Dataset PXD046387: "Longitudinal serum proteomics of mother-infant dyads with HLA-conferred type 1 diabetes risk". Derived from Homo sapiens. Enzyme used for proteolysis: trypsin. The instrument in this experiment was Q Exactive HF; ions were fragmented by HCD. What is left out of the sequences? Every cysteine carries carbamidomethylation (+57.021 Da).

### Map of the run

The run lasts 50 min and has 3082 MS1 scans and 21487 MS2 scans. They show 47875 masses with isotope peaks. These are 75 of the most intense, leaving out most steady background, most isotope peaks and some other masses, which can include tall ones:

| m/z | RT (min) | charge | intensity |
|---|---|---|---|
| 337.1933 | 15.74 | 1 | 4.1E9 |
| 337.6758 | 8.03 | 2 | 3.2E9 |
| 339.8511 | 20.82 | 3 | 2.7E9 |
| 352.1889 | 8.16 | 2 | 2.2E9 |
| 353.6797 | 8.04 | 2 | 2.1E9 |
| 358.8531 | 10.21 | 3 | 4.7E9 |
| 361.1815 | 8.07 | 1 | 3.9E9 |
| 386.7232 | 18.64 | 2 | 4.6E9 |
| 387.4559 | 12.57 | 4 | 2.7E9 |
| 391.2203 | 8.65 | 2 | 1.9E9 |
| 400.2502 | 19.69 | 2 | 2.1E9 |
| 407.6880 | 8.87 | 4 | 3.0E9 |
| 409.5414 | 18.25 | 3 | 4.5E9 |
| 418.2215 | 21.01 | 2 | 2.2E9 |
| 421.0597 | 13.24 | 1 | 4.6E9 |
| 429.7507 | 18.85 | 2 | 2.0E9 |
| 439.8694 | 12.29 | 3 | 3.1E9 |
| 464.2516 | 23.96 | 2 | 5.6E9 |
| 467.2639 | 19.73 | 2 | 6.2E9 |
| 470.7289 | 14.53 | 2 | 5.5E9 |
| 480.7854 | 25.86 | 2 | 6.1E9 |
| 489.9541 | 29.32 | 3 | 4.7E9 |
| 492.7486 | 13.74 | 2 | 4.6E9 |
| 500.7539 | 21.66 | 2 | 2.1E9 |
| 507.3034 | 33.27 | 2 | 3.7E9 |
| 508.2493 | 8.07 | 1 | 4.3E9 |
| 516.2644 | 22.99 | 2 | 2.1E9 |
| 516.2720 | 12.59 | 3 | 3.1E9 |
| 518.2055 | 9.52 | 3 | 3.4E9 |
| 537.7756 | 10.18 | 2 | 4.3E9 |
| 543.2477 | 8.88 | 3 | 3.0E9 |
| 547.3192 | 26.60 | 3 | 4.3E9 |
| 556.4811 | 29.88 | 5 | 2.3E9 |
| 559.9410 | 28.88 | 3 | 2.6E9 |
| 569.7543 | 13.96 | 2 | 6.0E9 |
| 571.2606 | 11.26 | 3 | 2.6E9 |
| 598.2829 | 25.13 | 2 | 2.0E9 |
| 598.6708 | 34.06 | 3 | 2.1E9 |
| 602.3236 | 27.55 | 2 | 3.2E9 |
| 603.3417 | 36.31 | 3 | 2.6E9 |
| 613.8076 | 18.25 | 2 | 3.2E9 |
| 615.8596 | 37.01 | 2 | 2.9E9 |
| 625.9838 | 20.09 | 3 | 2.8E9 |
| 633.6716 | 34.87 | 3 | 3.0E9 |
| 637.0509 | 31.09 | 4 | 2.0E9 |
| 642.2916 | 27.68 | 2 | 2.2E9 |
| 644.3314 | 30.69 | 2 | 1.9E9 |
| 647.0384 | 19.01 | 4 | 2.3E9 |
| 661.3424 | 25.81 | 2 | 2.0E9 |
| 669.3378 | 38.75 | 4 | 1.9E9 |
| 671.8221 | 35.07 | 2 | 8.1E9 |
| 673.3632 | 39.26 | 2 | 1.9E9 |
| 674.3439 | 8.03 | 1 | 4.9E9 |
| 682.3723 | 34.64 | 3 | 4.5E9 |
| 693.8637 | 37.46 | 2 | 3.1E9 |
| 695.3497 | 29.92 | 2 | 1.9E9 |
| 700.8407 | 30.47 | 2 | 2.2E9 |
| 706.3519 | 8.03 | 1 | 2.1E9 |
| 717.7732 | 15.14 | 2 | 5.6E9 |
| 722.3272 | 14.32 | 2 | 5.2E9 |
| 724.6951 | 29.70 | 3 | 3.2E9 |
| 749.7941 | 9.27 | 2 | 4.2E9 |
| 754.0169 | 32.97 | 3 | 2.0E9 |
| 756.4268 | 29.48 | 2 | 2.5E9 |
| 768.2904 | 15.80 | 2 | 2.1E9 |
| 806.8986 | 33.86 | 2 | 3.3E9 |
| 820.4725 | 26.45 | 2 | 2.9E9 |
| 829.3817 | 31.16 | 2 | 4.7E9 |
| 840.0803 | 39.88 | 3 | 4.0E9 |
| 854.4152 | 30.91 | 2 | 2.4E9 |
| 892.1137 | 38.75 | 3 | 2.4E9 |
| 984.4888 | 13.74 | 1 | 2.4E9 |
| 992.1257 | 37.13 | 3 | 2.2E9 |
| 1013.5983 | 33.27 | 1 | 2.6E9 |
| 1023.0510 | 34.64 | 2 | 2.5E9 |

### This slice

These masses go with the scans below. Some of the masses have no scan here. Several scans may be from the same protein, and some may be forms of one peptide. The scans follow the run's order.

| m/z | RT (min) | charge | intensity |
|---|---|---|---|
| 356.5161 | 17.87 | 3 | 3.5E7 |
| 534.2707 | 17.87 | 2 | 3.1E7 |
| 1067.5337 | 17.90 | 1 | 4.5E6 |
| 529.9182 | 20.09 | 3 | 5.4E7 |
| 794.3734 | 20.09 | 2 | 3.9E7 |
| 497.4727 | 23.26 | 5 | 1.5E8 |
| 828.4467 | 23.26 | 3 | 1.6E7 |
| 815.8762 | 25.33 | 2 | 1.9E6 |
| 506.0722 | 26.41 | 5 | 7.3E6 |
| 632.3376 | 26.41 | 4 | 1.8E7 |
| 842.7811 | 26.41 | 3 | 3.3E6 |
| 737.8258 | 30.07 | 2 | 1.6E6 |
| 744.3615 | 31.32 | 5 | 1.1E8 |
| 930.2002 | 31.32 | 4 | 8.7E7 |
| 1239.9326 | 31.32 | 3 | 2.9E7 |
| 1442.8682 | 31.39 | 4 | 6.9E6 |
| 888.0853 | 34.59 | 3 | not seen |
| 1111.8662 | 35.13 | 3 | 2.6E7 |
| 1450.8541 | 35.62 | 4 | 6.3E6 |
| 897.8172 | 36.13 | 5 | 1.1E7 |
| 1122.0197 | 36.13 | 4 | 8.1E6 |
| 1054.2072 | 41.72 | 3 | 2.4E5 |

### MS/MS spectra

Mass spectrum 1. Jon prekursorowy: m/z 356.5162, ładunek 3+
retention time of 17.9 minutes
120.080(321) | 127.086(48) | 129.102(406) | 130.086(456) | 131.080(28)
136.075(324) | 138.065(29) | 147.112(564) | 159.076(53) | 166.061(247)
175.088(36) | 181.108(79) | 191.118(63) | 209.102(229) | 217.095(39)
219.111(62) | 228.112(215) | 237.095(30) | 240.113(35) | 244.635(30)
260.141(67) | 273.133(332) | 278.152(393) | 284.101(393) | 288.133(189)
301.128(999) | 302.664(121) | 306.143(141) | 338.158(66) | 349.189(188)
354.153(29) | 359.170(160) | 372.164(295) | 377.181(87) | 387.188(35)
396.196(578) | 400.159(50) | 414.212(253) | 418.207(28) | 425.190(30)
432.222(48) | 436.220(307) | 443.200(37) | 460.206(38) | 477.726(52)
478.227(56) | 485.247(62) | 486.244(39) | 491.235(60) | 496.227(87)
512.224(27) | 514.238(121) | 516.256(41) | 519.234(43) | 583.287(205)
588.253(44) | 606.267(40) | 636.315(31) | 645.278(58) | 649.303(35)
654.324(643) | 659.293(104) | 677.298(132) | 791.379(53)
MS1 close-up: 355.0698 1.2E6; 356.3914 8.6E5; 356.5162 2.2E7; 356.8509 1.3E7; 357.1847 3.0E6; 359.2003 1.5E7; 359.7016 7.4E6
Matches:
1. LYHAFSAMK	99%
From: Plasma protease C1 inhibitor (SERPING1, P05155)
Annotated peaks: 120.08 is immonium F; 129.10 is y1-H2O; 130.09 is y1-NH3; 131.08 is SA-CO internal; 136.08 is immonium Y; 147.11 is y1; 159.08 is SA internal; 181.11 is HA-CO internal; 191.12 is AF-CO internal; 209.10 is HA internal; 219.11 is AF internal; 260.14 is y2-H2O; 273.13 is YH-CO internal; 278.15 is y2; 288.13 is AFS-H2O internal; 301.13 is YH internal; 306.14 is AFS internal; 349.19 is y3; 372.16 is YHA internal; 377.18 is AFSA internal; 387.19 is y7-H2O²⁺; 396.20 is y7²⁺; 414.21 is b3; 418.21 is y4-H2O; 436.22 is y4; 443.20 is HAFS internal; 477.73 is y8²⁺; 478.23 is y8²⁺ isotope; 485.25 is b4; 519.23 is YHAF internal; 583.29 is y5; 636.32 is y6-H2O; 654.32 is y6; 791.38 is y7

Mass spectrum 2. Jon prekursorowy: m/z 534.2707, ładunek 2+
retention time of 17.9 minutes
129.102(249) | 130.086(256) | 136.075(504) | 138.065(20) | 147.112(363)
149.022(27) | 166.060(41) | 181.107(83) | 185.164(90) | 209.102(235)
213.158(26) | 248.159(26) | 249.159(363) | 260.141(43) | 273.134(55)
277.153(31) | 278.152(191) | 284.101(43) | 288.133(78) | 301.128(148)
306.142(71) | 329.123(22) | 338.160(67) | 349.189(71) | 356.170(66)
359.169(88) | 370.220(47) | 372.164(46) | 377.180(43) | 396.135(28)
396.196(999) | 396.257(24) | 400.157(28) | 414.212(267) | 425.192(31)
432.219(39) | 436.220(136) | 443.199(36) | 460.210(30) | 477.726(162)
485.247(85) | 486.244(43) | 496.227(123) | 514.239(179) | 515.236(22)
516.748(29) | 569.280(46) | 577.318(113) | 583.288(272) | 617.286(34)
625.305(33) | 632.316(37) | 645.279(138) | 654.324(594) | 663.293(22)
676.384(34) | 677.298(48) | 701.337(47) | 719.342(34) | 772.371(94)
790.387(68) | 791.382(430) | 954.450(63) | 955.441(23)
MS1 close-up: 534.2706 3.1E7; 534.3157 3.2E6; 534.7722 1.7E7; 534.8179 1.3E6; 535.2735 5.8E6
Same neutral mass as scan 1, at another charge and at about the same time. The peaks in common include scan 1's y2, y3, y4, y5, y6, y7, y7²⁺ and y8²⁺.
Matches:
1. LYHAFSAMK	99%
From: Plasma protease C1 inhibitor (SERPING1, P05155)
Annotated peaks: 129.10 is y1-H2O; 130.09 is y1-NH3; 136.08 is immonium Y; 147.11 is y1; 181.11 is HA-CO internal; 209.10 is HA internal; 249.16 is a2; 260.14 is y2-H2O; 273.13 is YH-CO internal; 277.15 is b2; 278.15 is y2; 288.13 is AFS-H2O internal; 301.13 is YH internal; 306.14 is AFS internal; 349.19 is y3; 356.17 is HAF internal; 372.16 is YHA internal; 377.18 is AFSA internal; 396.20 is y7²⁺; 414.21 is b3; 436.22 is y4; 443.20 is HAFS internal; 477.73 is y8²⁺; 485.25 is b4; 583.29 is y5; 632.32 is b5; 654.32 is y6; 701.34 is b6-H2O; 719.34 is b6; 772.37 is b7-H2O; 790.39 is b7; 791.38 is y7; 954.45 is y8

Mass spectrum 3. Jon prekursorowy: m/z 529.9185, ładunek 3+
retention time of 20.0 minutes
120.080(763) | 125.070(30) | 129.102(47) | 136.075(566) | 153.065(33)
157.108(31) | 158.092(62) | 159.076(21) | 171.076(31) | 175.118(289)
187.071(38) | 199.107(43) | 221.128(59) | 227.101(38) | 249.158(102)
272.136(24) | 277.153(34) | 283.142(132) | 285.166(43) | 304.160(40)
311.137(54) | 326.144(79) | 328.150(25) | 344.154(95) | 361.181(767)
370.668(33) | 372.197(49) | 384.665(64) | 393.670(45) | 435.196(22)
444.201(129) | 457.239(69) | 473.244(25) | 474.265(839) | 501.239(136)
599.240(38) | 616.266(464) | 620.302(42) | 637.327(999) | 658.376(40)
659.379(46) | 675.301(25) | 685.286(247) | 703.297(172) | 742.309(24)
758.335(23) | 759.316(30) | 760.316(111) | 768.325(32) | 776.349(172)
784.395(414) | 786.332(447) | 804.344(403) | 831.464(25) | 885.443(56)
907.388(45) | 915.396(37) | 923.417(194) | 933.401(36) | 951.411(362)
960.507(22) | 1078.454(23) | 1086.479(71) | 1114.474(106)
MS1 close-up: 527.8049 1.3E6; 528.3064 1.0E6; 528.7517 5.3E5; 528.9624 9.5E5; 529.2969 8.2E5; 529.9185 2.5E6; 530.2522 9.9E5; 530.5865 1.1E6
Matches:
1. RQSEDSTFYLGER	99%
From: Ceruloplasmin (CP, P00450)
Annotated peaks: 120.08 is immonium F; 136.08 is immonium Y; 157.11 is y1-H2O; 158.09 is y1-NH3; 159.08 is GE-CO internal; 175.12 is y1; 187.07 is GE internal; 249.16 is YL-CO internal; 277.15 is YL internal; 283.14 is FY-CO internal; 285.17 is b2; 304.16 is y2; 311.14 is FY internal; 344.15 is y3-NH3; 361.18 is y3; 372.20 is b3; 393.67 is b7-H2O²⁺; 435.20 is y11³⁺; 457.24 is y4-NH3; 473.24 is a4; 474.27 is y4; 501.24 is b4; 599.24 is b5-NH3; 616.27 is b5; 620.30 is y5-NH3; 637.33 is y5; 675.30 is a6; 685.29 is b6-H2O; 703.30 is b6; 776.35 is a7; 784.40 is y6; 786.33 is b7-H2O; 804.34 is b7; 885.44 is y7; 923.42 is a8; 933.40 is b8-H2O; 951.41 is b8; 1086.48 is a9; 1114.47 is b9

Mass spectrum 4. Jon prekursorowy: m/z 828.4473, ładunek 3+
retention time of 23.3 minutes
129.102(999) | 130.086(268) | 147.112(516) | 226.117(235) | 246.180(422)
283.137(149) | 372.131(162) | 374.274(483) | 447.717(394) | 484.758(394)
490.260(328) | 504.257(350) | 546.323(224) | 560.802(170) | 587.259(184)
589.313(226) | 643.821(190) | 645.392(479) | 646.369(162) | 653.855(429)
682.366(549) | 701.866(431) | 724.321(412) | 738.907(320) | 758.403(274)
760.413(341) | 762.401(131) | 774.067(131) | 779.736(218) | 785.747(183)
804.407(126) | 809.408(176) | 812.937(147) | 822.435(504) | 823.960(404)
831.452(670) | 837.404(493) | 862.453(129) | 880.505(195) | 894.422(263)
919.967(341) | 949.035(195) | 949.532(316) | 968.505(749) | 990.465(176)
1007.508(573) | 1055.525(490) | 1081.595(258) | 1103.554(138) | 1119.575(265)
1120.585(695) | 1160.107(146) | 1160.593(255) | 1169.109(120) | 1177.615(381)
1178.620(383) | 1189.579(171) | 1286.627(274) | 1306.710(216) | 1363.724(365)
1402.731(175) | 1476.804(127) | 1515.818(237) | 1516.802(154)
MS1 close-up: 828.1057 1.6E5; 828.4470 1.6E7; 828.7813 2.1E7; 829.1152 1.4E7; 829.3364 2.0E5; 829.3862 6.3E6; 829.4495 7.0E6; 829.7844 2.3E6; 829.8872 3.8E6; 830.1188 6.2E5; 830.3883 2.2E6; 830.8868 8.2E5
Matches:
1. KAEEEHLGILGPQLHADVGDKVK	99%
From: Ceruloplasmin (CP, P00450)
Annotated peaks: 129.10 is y1-H2O; 130.09 is y1-NH3; 147.11 is y1; 226.12 is PQ internal; 246.18 is y2; 283.14 is GPQ internal; 374.27 is y3; 447.72 is b8²⁺; 484.76 is y9²⁺; 504.26 is b9²⁺; 546.32 is y5; 560.80 is b10²⁺; 587.26 is b5; 589.31 is b11²⁺; 645.39 is y6; 653.86 is y12²⁺; 682.37 is y13²⁺; 701.87 is b13²⁺; 724.32 is b6; 738.91 is y14²⁺; 758.40 is b14²⁺; 760.41 is y7; 785.75 is y22³⁺; 809.41 is a7; 822.44 is parent-H2O³⁺; 823.96 is y16²⁺; 831.45 is y8; 837.40 is b7; 862.45 is b16²⁺; 880.51 is y17²⁺; 894.42 is b8; 919.97 is b17²⁺; 949.04 is y18²⁺; 949.53 is y18²⁺ isotope; 968.51 is y9; 1007.51 is b9; 1055.53 is b20²⁺; 1081.60 is y10; 1103.55 is b10-NH3; 1119.58 is b21²⁺; 1120.59 is b10; 1160.11 is b22-H2O²⁺; 1160.59 is b11-NH3; 1169.11 is b22²⁺; 1177.62 is b11; 1178.62 is b11 isotope; 1306.71 is y12; 1363.72 is y13; 1402.73 is b13; 1476.80 is y14; 1515.82 is b14

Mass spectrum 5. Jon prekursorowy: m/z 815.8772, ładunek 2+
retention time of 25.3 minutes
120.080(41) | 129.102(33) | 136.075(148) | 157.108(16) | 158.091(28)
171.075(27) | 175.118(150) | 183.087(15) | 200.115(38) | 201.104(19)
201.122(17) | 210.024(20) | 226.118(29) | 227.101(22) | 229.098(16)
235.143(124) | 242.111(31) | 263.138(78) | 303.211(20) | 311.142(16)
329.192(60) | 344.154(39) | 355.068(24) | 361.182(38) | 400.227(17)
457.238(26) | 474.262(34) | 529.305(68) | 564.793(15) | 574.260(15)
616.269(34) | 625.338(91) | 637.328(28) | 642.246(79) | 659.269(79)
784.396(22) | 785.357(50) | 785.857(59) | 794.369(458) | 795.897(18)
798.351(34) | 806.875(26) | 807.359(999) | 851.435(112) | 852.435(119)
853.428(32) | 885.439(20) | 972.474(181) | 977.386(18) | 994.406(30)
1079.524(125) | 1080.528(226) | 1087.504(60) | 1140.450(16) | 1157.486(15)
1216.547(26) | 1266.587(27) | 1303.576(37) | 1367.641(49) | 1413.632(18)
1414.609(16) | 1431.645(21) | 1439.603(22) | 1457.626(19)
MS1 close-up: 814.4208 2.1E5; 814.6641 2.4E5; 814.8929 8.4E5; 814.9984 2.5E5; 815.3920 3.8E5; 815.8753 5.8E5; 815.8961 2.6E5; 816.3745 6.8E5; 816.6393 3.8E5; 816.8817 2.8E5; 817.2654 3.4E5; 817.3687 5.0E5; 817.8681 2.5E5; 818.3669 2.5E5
Compared with scan 3, the neutral mass is about 43.01 Da heavier. Shared peaks include that scan's y1, y3, y4, y5, y6 and y7. Moved by the same mass: scan 3's b5 to 659.27, b9 to 1157.49.
Matches:
1. [Carbamyl]-RQSEDSTFYLGER	90%
From: Ceruloplasmin (CP, P00450)
Annotated peaks: 120.08 is immonium F; 136.08 is immonium Y; 157.11 is y1-H2O; 158.09 is y1-NH3; 175.12 is y1; 200.12 is b1; 311.14 is b2-NH3; 344.15 is y3-NH3; 361.18 is y3; 457.24 is y4-NH3; 474.26 is y4; 637.33 is y5; 642.25 is b5-NH3; 659.27 is b5; 784.40 is y6; 806.88 is parent-H2O²⁺; 807.36 is parent-NH3²⁺; 885.44 is y7; 972.47 is y8; 977.39 is b8-NH3; 1087.50 is y9; 1140.45 is b9-NH3; 1157.49 is b9; 1216.55 is y10; 1303.58 is y11; 1413.63 is y12-H2O; 1414.61 is y12-NH3; 1431.65 is y12; 1439.60 is b12-NH3

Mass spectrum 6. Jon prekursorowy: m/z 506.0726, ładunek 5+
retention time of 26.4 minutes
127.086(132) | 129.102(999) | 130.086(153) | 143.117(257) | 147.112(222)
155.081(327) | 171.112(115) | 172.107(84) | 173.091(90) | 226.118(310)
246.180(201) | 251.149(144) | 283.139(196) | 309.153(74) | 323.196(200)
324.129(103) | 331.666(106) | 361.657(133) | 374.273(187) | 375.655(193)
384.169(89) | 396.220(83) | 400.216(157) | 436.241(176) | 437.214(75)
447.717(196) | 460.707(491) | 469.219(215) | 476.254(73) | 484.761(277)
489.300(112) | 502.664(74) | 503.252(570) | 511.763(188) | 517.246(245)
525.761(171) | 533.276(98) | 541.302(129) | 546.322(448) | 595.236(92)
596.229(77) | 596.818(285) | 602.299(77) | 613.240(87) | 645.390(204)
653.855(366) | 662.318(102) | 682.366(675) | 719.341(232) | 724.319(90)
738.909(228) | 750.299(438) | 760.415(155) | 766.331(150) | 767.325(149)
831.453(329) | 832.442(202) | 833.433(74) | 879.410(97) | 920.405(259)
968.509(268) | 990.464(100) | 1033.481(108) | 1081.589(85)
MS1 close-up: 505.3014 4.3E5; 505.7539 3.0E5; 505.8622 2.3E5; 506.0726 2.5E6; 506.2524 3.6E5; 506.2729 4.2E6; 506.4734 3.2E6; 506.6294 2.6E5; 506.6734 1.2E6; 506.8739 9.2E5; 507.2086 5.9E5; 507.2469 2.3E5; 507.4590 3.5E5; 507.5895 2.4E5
Relative to scan 4, this peptide measures about 43.01 Da heavier. Recurring here: that scan's y7, y8, y9, y9²⁺, y10, y12²⁺, y13²⁺ and y14²⁺. Shifted by that mass, divided by the ion's charge: scan 4's b6 to 767.33, b8²⁺ to 469.22, b9²⁺ to 525.76.
Matches:
1. [Carbamyl]-KAEEEHLGILGPQLHADVGDKVK	90%
From: Ceruloplasmin (CP, P00450)
Annotated peaks: 127.09 is GP-CO internal; 129.10 is y1-H2O; 130.09 is y1-NH3; 143.12 is LG-CO internal; 147.11 is y1; 155.08 is GP internal; 171.11 is LG internal; 172.11 is b1; 226.12 is b2-NH3; 246.18 is y2; 251.15 is HL internal; 283.14 is GPQ internal; 323.20 is y6²⁺; 324.13 is HAD internal; 374.27 is y3; 375.66 is b6-NH3²⁺; 384.17 is b6²⁺; 396.22 is LGPQ internal; 400.22 is VGDK internal; 436.24 is y12³⁺; 437.21 is EHLG internal; 460.71 is b8-NH3²⁺; 469.22 is b8²⁺; 484.76 is y9²⁺; 489.30 is y4; 502.66 is parent-NH3⁵⁺; 517.25 is b9-NH3²⁺; 525.76 is b9²⁺; 541.30 is y10²⁺; 546.32 is y5; 596.82 is y11-NH3²⁺; 602.30 is b11-NH3²⁺; 613.24 is b5-NH3; 645.39 is y6; 653.86 is y12²⁺; 662.32 is PQLHAD internal; 682.37 is y13²⁺; 738.91 is y14²⁺; 750.30 is b6-NH3; 760.42 is y7; 767.33 is b6; 831.45 is y8; 920.41 is b8-NH3; 968.51 is y9; 1033.48 is b9-NH3; 1081.59 is y10

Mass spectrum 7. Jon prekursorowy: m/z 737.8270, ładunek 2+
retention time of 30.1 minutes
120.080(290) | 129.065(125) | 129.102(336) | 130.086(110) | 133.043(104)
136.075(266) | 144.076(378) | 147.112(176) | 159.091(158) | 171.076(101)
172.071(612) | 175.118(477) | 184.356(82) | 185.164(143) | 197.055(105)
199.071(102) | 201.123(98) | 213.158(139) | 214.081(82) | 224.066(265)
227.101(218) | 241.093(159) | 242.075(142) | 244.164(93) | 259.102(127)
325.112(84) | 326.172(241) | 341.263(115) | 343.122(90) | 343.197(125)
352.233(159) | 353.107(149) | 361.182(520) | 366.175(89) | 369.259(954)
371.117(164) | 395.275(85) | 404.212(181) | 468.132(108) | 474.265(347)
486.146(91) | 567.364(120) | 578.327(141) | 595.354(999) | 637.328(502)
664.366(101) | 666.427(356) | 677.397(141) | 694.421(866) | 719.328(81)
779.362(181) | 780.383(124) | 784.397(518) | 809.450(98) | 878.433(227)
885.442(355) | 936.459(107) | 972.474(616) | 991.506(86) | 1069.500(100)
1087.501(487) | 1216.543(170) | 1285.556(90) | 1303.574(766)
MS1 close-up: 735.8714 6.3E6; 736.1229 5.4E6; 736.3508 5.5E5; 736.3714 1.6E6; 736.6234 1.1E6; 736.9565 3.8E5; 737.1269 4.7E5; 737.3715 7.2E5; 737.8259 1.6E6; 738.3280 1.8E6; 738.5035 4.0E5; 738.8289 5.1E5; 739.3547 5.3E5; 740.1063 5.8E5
Compared with scan 5, the neutral mass is about 156.10 Da lighter. Recurring here: scan 5's y4, y5, y6, y7, y8, y9, y10 and y11.
Matches:
1. [Carbamyl]-QSEDSTFYLGER	65%
2. anything else	35%
From: Ceruloplasmin (CP, P00450), if the peptide is right
Annotated peaks: 120.08 is immonium F; 136.08 is immonium Y; 144.08 is a1; 172.07 is b1; 175.12 is y1; 241.09 is b2-H2O; 242.08 is b2-NH3; 259.10 is b2; 361.18 is y3; 371.12 is b3-NH3; 474.27 is y4; 486.15 is b4-NH3; 637.33 is y5; 784.40 is y6; 885.44 is y7; 972.47 is y8; 1087.50 is y9; 1216.54 is y10; 1285.56 is y11-H2O; 1303.57 is y11

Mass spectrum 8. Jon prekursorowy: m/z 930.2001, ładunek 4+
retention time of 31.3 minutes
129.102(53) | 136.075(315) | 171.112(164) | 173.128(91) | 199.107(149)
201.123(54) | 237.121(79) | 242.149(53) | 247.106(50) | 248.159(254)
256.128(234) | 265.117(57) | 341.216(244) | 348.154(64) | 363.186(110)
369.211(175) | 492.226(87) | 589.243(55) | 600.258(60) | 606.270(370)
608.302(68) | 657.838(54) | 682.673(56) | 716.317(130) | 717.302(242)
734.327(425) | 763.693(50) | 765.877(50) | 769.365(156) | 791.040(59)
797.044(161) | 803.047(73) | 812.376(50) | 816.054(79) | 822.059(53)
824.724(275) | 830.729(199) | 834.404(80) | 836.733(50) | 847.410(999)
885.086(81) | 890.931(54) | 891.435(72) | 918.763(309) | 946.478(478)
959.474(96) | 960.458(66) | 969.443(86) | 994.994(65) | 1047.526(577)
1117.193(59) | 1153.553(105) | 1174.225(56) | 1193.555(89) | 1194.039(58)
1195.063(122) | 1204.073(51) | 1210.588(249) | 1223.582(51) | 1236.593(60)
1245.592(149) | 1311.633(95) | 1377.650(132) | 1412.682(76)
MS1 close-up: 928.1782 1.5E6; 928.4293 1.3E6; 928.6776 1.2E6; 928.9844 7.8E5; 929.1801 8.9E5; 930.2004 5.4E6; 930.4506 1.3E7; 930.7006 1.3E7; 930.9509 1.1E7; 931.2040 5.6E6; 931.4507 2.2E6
Matches:
1. TPGIWLLHCHVTDHIHAGMETTYTVLQNEDTK	99%
From: Ceruloplasmin (CP, P00450)
Annotated peaks: 129.10 is y1-H2O; 136.08 is immonium Y; 171.11 is a2; 173.13 is VT-CO internal; 199.11 is b2; 201.12 is VT internal; 237.12 is TY-CO internal; 242.15 is LQ internal; 247.11 is TY-H2O internal; 248.16 is y2; 256.13 is b3; 265.12 is TY internal; 341.22 is a4; 363.19 is y3; 369.21 is b4; 492.23 is y4; 589.24 is y5-NH3; 606.27 is y5; 608.30 is b10²⁺; 657.84 is b11²⁺; 682.67 is b18³⁺; 716.32 is y6-H2O; 717.30 is y6-NH3; 734.33 is y6; 765.88 is b13²⁺; 769.37 is b20³⁺; 803.05 is b21³⁺; 834.40 is b14²⁺; 836.73 is b22³⁺; 847.41 is y7; 946.48 is y8; 959.47 is b16²⁺; 969.44 is y17²⁺; 994.99 is b17²⁺; 1047.53 is y9; 1117.19 is y28³⁺; 1153.55 is b20²⁺; 1193.56 is y10-NH3; 1194.04 is y21-NH3²⁺; 1195.06 is b21-H2O²⁺; 1204.07 is b21²⁺; 1210.59 is y10; 1245.59 is b22-H2O²⁺; 1311.63 is y11; 1377.65 is b24-H2O²⁺; 1412.68 is y12

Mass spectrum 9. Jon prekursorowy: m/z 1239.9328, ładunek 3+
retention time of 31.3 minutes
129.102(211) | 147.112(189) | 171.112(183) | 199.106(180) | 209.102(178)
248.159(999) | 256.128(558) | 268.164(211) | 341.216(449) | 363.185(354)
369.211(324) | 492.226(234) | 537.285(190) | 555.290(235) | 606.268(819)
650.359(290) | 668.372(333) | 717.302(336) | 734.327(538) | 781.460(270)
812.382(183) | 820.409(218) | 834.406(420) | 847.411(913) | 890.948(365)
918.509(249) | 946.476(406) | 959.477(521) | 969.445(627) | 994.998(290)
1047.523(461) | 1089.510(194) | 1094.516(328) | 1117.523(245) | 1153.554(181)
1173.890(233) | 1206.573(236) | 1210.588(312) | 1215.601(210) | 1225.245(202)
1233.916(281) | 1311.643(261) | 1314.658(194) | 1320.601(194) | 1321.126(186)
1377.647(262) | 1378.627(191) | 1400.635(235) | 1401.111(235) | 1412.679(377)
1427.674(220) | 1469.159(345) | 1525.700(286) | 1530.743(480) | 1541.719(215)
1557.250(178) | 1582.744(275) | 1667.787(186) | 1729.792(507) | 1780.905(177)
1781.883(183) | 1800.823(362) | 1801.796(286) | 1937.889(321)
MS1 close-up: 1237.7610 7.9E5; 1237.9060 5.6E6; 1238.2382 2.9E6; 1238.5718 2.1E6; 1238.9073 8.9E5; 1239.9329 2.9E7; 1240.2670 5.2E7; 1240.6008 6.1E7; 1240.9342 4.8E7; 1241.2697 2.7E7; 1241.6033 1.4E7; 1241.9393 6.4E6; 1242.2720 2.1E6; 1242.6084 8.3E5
Same neutral mass as scan 8, in a different charge state and at about the same time. Recurring here: scan 8's y6, y7, y8, y9, y10, y11, y12 and y17²⁺.
Matches:
1. TPGIWLLHCHVTDHIHAGMETTYTVLQNEDTK	99%
From: Ceruloplasmin (CP, P00450)
Annotated peaks: 129.10 is y1-H2O; 147.11 is y1; 171.11 is a2; 199.11 is b2; 209.10 is HA internal; 248.16 is y2; 256.13 is b3; 268.16 is PGI internal; 341.22 is a4; 363.19 is y3; 369.21 is b4; 492.23 is y4; 537.29 is b5-H2O; 555.29 is b5; 606.27 is y5; 650.36 is b6-H2O; 668.37 is b6; 717.30 is y6-NH3; 734.33 is y6; 781.46 is b7; 834.41 is b14²⁺; 847.41 is y7; 890.95 is b15²⁺; 918.51 is b8; 946.48 is y8; 959.48 is b16²⁺; 969.45 is y17²⁺; 995.00 is b17²⁺; 1047.52 is y9; 1094.52 is y19²⁺; 1153.55 is b20²⁺; 1173.89 is y30³⁺; 1210.59 is y10; 1215.60 is b10; 1233.92 is parent-H2O³⁺; 1311.64 is y11; 1377.65 is b24-H2O²⁺; 1400.64 is y24²⁺; 1412.68 is y12; 1469.16 is y25²⁺; 1525.70 is y26²⁺; 1530.74 is b13; 1541.72 is y13; 1667.79 is b14; 1729.79 is y15; 1800.82 is y16; 1937.89 is y17

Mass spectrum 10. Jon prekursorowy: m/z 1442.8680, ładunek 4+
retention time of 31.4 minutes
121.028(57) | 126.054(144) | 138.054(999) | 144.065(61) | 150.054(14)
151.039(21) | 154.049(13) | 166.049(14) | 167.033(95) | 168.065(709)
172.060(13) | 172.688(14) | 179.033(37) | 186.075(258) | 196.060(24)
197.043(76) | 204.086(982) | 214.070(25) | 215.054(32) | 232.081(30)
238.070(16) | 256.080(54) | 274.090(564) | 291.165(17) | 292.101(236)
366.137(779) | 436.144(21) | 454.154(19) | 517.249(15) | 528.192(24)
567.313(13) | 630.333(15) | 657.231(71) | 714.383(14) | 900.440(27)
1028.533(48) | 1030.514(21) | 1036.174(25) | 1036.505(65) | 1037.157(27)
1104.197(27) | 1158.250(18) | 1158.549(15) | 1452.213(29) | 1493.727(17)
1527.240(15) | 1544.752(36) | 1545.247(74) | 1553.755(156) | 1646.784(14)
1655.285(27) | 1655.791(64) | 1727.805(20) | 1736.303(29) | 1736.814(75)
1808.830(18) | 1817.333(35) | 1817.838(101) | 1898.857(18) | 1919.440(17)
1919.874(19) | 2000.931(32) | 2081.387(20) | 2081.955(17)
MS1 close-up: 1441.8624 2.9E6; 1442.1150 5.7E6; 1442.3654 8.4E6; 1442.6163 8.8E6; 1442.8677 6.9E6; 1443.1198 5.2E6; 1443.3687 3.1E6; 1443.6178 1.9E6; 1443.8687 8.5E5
Matches:
1. ELHHLQEQNVSNAFLDKGEFYIGSK with an N-glycan of about 2864 Da, composition not settled, taking the precursor as the M+1 isotope peak	90%
From: Ceruloplasmin (CP, P00450)
Annotated peaks: 138.05 is ox HexNAc fragment; 144.07 is ox HexNAc fragment; 168.07 is ox HexNAc-2H2O; 186.08 is ox HexNAc-H2O; 204.09 is ox HexNAc; 291.17 is y3; 366.14 is ox HexHexNAc; 517.25 is b4; 528.19 is ox Hex2HexNAc; 567.31 is y5; 630.33 is b5; 714.38 is y6; 900.44 is y8; 1028.53 is y9; 1036.17 is Y1³⁺; 1036.51 is Y1³⁺ isotope; 1452.21 is Y0²⁺; 1553.76 is Y1²⁺; 1655.29 is Y2²⁺; 1655.79 is Y2²⁺ isotope; 1736.30 is Y3²⁺; 1736.81 is Y3²⁺ isotope; 1817.33 is Y4²⁺; 1817.84 is Y4²⁺ isotope

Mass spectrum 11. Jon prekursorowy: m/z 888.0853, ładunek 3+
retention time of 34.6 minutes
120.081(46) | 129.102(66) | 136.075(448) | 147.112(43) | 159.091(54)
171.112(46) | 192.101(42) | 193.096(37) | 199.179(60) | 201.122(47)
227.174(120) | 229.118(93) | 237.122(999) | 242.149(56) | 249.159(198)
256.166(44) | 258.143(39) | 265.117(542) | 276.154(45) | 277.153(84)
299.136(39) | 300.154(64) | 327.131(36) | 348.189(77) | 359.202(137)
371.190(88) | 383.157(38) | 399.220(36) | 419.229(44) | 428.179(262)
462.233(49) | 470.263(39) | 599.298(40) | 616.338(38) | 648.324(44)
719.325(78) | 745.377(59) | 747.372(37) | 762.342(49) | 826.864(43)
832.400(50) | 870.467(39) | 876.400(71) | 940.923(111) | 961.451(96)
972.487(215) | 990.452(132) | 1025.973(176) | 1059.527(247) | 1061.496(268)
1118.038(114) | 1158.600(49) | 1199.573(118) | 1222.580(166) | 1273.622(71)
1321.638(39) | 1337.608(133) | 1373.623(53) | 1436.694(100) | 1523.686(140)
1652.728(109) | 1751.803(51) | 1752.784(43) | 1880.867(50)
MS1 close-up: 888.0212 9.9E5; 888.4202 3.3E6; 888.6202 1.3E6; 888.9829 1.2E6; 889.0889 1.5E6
Matches:
1. TYYIAAVEVEWDYSPQREWEK	99%
From: Ceruloplasmin (CP, P00450)
Annotated peaks: 129.10 is y1-H2O; 136.08 is immonium Y; 147.11 is y1; 159.09 is immonium W; 171.11 is AV internal; 201.12 is VE-CO internal; 229.12 is VE internal; 237.12 is a2; 242.15 is AAV internal; 249.16 is YI-CO internal; 256.17 is IAA internal; 258.14 is y2-H2O; 265.12 is b2; 276.15 is y2; 277.15 is YI internal; 299.14 is YY-CO internal; 300.15 is AVE internal; 327.13 is YY internal; 348.19 is YIA internal; 371.19 is AAVE internal; 399.22 is AVEV internal; 419.23 is YIAA internal; 428.18 is b3; 462.23 is y3; 747.37 is y5; 762.34 is y11²⁺; 826.86 is y12²⁺; 876.40 is y13²⁺; 940.92 is y14²⁺; 972.49 is y7; 990.45 is y15²⁺; 1025.97 is y16²⁺; 1059.53 is y8; 1061.50 is y17²⁺; 1118.04 is y18²⁺; 1199.57 is y19²⁺; 1222.58 is y9; 1337.61 is y10; 1523.69 is y11; 1652.73 is y12; 1751.80 is y13

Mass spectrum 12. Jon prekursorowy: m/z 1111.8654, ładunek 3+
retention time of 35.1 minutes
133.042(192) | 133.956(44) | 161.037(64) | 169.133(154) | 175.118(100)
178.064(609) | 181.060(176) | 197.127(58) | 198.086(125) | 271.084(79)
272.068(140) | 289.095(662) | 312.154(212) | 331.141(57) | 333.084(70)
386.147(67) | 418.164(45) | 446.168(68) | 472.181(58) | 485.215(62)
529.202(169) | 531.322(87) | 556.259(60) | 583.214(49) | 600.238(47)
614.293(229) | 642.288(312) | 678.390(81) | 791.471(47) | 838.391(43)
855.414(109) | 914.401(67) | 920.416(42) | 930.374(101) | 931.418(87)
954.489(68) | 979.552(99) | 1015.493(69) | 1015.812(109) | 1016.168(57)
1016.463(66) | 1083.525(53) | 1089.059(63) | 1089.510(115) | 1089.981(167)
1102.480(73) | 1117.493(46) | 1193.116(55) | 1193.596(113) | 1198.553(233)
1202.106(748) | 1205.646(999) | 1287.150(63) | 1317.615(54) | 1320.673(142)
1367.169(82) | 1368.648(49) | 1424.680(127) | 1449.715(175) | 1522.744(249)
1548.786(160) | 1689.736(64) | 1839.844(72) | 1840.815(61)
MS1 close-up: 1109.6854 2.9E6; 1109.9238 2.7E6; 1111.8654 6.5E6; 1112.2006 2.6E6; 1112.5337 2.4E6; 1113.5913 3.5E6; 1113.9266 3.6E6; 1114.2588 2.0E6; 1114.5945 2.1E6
Matches: none found

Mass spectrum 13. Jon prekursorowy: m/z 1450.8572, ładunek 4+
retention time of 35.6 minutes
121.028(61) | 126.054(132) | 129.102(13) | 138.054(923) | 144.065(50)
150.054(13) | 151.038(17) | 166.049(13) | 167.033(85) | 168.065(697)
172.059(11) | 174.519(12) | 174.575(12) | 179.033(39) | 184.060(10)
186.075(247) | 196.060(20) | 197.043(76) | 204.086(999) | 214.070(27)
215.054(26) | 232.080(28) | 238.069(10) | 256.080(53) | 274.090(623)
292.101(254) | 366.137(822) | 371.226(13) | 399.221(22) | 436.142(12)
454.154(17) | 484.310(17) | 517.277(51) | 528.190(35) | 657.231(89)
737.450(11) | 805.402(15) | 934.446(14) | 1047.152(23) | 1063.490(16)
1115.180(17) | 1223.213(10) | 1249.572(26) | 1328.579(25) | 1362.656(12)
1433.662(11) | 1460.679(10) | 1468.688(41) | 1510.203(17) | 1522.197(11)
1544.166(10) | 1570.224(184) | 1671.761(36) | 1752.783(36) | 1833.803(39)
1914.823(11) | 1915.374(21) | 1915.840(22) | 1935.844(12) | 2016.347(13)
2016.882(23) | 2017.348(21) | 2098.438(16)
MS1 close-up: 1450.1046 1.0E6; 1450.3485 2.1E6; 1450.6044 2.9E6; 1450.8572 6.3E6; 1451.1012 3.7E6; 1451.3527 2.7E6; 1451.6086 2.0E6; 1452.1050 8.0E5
Matches:
1. LKELPGVCNETMMALWEECKPCLK, glycosylated (about 2864 Da of glycan, composition uncertain)	90%
From: Clusterin (CLU, P10909)
Annotated peaks: 129.10 is y1-H2O; 138.05 is ox HexNAc fragment; 144.07 is ox HexNAc fragment; 168.07 is ox HexNAc-2H2O; 186.08 is ox HexNAc-H2O; 204.09 is ox HexNAc; 366.14 is ox HexHexNAc; 371.23 is b3; 484.31 is b4; 517.28 is y4; 528.19 is ox Hex2HexNAc; 737.45 is b7; 805.40 is y6; 934.45 is y7; 1047.15 is Y1³⁺; 1063.49 is y8; 1249.57 is y9; 1362.66 is y10; 1468.69 is Y0²⁺; 1570.22 is Y1²⁺; 1671.76 is Y2²⁺; 1752.78 is Y3²⁺; 1833.80 is Y4²⁺; 1914.82 is Y5²⁺

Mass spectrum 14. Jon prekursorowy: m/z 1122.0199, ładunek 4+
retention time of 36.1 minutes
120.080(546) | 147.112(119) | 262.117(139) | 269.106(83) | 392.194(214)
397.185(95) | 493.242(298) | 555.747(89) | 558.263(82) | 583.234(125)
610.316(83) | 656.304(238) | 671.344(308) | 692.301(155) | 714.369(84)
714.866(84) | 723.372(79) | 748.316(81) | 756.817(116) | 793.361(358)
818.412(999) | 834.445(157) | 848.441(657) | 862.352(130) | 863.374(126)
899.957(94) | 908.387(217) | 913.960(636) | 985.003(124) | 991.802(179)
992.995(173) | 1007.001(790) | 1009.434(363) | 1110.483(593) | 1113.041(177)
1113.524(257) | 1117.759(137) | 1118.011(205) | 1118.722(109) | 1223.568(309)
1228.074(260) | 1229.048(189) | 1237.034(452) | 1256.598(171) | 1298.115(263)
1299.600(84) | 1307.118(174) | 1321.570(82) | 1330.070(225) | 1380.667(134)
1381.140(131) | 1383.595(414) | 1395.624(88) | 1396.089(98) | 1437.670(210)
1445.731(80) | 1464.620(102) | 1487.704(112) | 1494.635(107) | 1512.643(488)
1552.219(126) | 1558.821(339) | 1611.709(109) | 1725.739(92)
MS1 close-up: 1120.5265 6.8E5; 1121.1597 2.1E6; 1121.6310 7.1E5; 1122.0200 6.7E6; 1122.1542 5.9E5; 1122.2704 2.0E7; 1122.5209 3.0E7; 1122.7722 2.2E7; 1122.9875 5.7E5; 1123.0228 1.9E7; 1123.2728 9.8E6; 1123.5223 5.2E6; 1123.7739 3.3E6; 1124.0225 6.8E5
Matches:
1. RDTANLFPQTSLTLHMWPDTEGTFNVECLTTDHYTGGMK	99%
From: Ceruloplasmin (CP, P00450)
Annotated peaks: 120.08 is immonium F; 147.11 is y1; 262.12 is FN internal; 269.11 is HM internal; 392.19 is y4; 397.19 is y7²⁺; 493.24 is y5; 555.75 is y10²⁺; 558.26 is b5; 656.30 is y6; 671.34 is b6; 692.30 is y12²⁺; 714.37 is b13-H2O²⁺; 714.87 is b13-H2O²⁺ isotope; 723.37 is b13²⁺; 748.32 is y13-NH3²⁺; 756.82 is y13²⁺; 793.36 is y7; 818.41 is b7; 848.44 is b15²⁺; 863.37 is y15²⁺; 908.39 is y8; 913.96 is b16²⁺; 991.80 is b26³⁺; 1007.00 is b17²⁺; 1009.43 is y9; 1110.48 is y10; 1113.04 is b19²⁺; 1117.76 is parent-NH3⁴⁺; 1118.01 is parent-NH3⁴⁺ isotope; 1223.57 is y11; 1228.07 is b21²⁺; 1237.03 is y22²⁺; 1256.60 is b22²⁺; 1298.12 is b23-H2O²⁺; 1307.12 is b23²⁺; 1321.57 is y23-NH3²⁺; 1330.07 is y23²⁺; 1380.67 is b24²⁺; 1383.60 is y12; 1437.67 is b25²⁺; 1445.73 is b13; 1494.64 is y13-H2O; 1512.64 is y13; 1558.82 is b14; 1611.71 is y14; 1725.74 is y15

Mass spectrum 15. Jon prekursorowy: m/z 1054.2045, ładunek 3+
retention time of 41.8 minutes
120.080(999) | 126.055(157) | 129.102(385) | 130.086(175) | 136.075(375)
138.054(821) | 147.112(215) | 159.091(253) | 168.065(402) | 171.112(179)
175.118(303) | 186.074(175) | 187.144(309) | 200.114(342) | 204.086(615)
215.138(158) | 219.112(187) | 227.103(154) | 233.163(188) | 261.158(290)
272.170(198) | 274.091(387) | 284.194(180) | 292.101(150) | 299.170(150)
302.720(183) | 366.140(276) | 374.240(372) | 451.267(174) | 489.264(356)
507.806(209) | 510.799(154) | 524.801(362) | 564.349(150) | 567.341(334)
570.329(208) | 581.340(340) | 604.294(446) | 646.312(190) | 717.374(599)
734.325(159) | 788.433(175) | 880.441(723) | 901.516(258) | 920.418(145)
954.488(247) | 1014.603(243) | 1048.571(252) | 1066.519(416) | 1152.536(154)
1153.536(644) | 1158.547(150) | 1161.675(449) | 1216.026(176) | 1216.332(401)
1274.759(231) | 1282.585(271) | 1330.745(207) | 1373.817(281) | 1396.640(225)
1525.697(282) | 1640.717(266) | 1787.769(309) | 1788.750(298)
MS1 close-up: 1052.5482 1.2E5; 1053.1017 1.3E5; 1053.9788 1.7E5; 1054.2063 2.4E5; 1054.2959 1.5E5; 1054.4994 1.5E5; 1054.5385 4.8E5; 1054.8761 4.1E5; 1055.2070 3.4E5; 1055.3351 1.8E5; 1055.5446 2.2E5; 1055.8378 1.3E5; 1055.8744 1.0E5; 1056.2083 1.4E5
Matches:
1. RK[Carbamyl]LEFALLFLVFDENESWYLDDNIK	60%
2. [Carbamyl]-RKLEFALLFLVFDENESWYLDDNIK	15%
3. anything else	25%
The doubt is over which residue is modified.
From: Ceruloplasmin (CP, P00450), if the peptide is right
Annotated peaks under the best match: 120.08 is immonium F; 129.10 is y1-H2O; 130.09 is y1-NH3; 136.08 is immonium Y; 147.11 is y1; 159.09 is immonium W; 219.11 is FA internal; 233.16 is LF-CO internal; 261.16 is LF internal; 374.24 is y3; 451.27 is b7²⁺; 489.26 is y4; 507.81 is b8²⁺; 570.33 is b4; 581.34 is b9²⁺; 604.29 is y5; 717.37 is y6; 788.43 is b6; 880.44 is y7; 901.52 is b7; 1014.60 is b8; 1066.52 is y8; 1153.54 is y9; 1161.68 is b9; 1274.76 is b10; 1282.59 is y10; 1373.82 is b11; 1396.64 is y11; 1525.70 is y12; 1640.72 is y13; 1787.77 is y14

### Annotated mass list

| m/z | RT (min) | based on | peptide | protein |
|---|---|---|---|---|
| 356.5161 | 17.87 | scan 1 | LYHAFSAMK | SERPING1 |
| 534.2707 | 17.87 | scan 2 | LYHAFSAMK | SERPING1 |
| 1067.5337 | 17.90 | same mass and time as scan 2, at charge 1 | LYHAFSAMK | SERPING1 |
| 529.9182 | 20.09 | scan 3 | RQSEDSTFYLGER | CP |
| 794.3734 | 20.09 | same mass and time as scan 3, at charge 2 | RQSEDSTFYLGER | CP |
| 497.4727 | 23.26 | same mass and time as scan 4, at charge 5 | KAEEEHLGILGPQLHADVGDKVK | CP |
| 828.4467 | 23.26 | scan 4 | KAEEEHLGILGPQLHADVGDKVK | CP |
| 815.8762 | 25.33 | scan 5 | [Carbamyl]-RQSEDSTFYLGER | CP |
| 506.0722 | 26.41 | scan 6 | [Carbamyl]-KAEEEHLGILGPQLHADVGDKVK | CP |
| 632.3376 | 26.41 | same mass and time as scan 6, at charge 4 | [Carbamyl]-KAEEEHLGILGPQLHADVGDKVK | CP |
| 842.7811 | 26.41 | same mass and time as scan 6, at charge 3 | [Carbamyl]-KAEEEHLGILGPQLHADVGDKVK | CP |
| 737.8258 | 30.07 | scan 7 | [Carbamyl]-QSEDSTFYLGER (uncertain) | CP, if the peptide is right |
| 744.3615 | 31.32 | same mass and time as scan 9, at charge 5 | TPGIWLLHCHVTDHIHAGMETTYTVLQNEDTK | CP |
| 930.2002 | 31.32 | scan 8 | TPGIWLLHCHVTDHIHAGMETTYTVLQNEDTK | CP |
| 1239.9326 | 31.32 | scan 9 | TPGIWLLHCHVTDHIHAGMETTYTVLQNEDTK | CP |
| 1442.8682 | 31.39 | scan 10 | ELHHLQEQNVSNAFLDKGEFYIGSK carrying about 2864 Da of N-glycan of unsettled composition, taking the precursor as the M+1 isotope peak | CP |
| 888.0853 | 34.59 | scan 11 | TYYIAAVEVEWDYSPQREWEK | CP |
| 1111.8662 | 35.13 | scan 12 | not assigned | - |
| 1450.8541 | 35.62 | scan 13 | LKELPGVCNETMMALWEECKPCLK carrying about 2864 Da of N-glycan of unsettled composition | CLU |
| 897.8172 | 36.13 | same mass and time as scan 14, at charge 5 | RDTANLFPQTSLTLHMWPDTEGTFNVECLTTDHYTGGMK | CP |
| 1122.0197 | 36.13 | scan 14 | RDTANLFPQTSLTLHMWPDTEGTFNVECLTTDHYTGGMK | CP |
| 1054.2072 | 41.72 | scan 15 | RK[Carbamyl]LEFALLFLVFDENESWYLDDNIK (uncertain) | CP, if the peptide is right |

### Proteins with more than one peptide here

- Scans 3, 4, 5, 6, 8, 9, 10, 11 and 14: 6 peptides of Ceruloplasmin (CP, P00450). These scans cover residues 672-710, 720-778, 799-821 and 1032-1063 of its 1065 residues. Scans 7 and 15 may belong here too.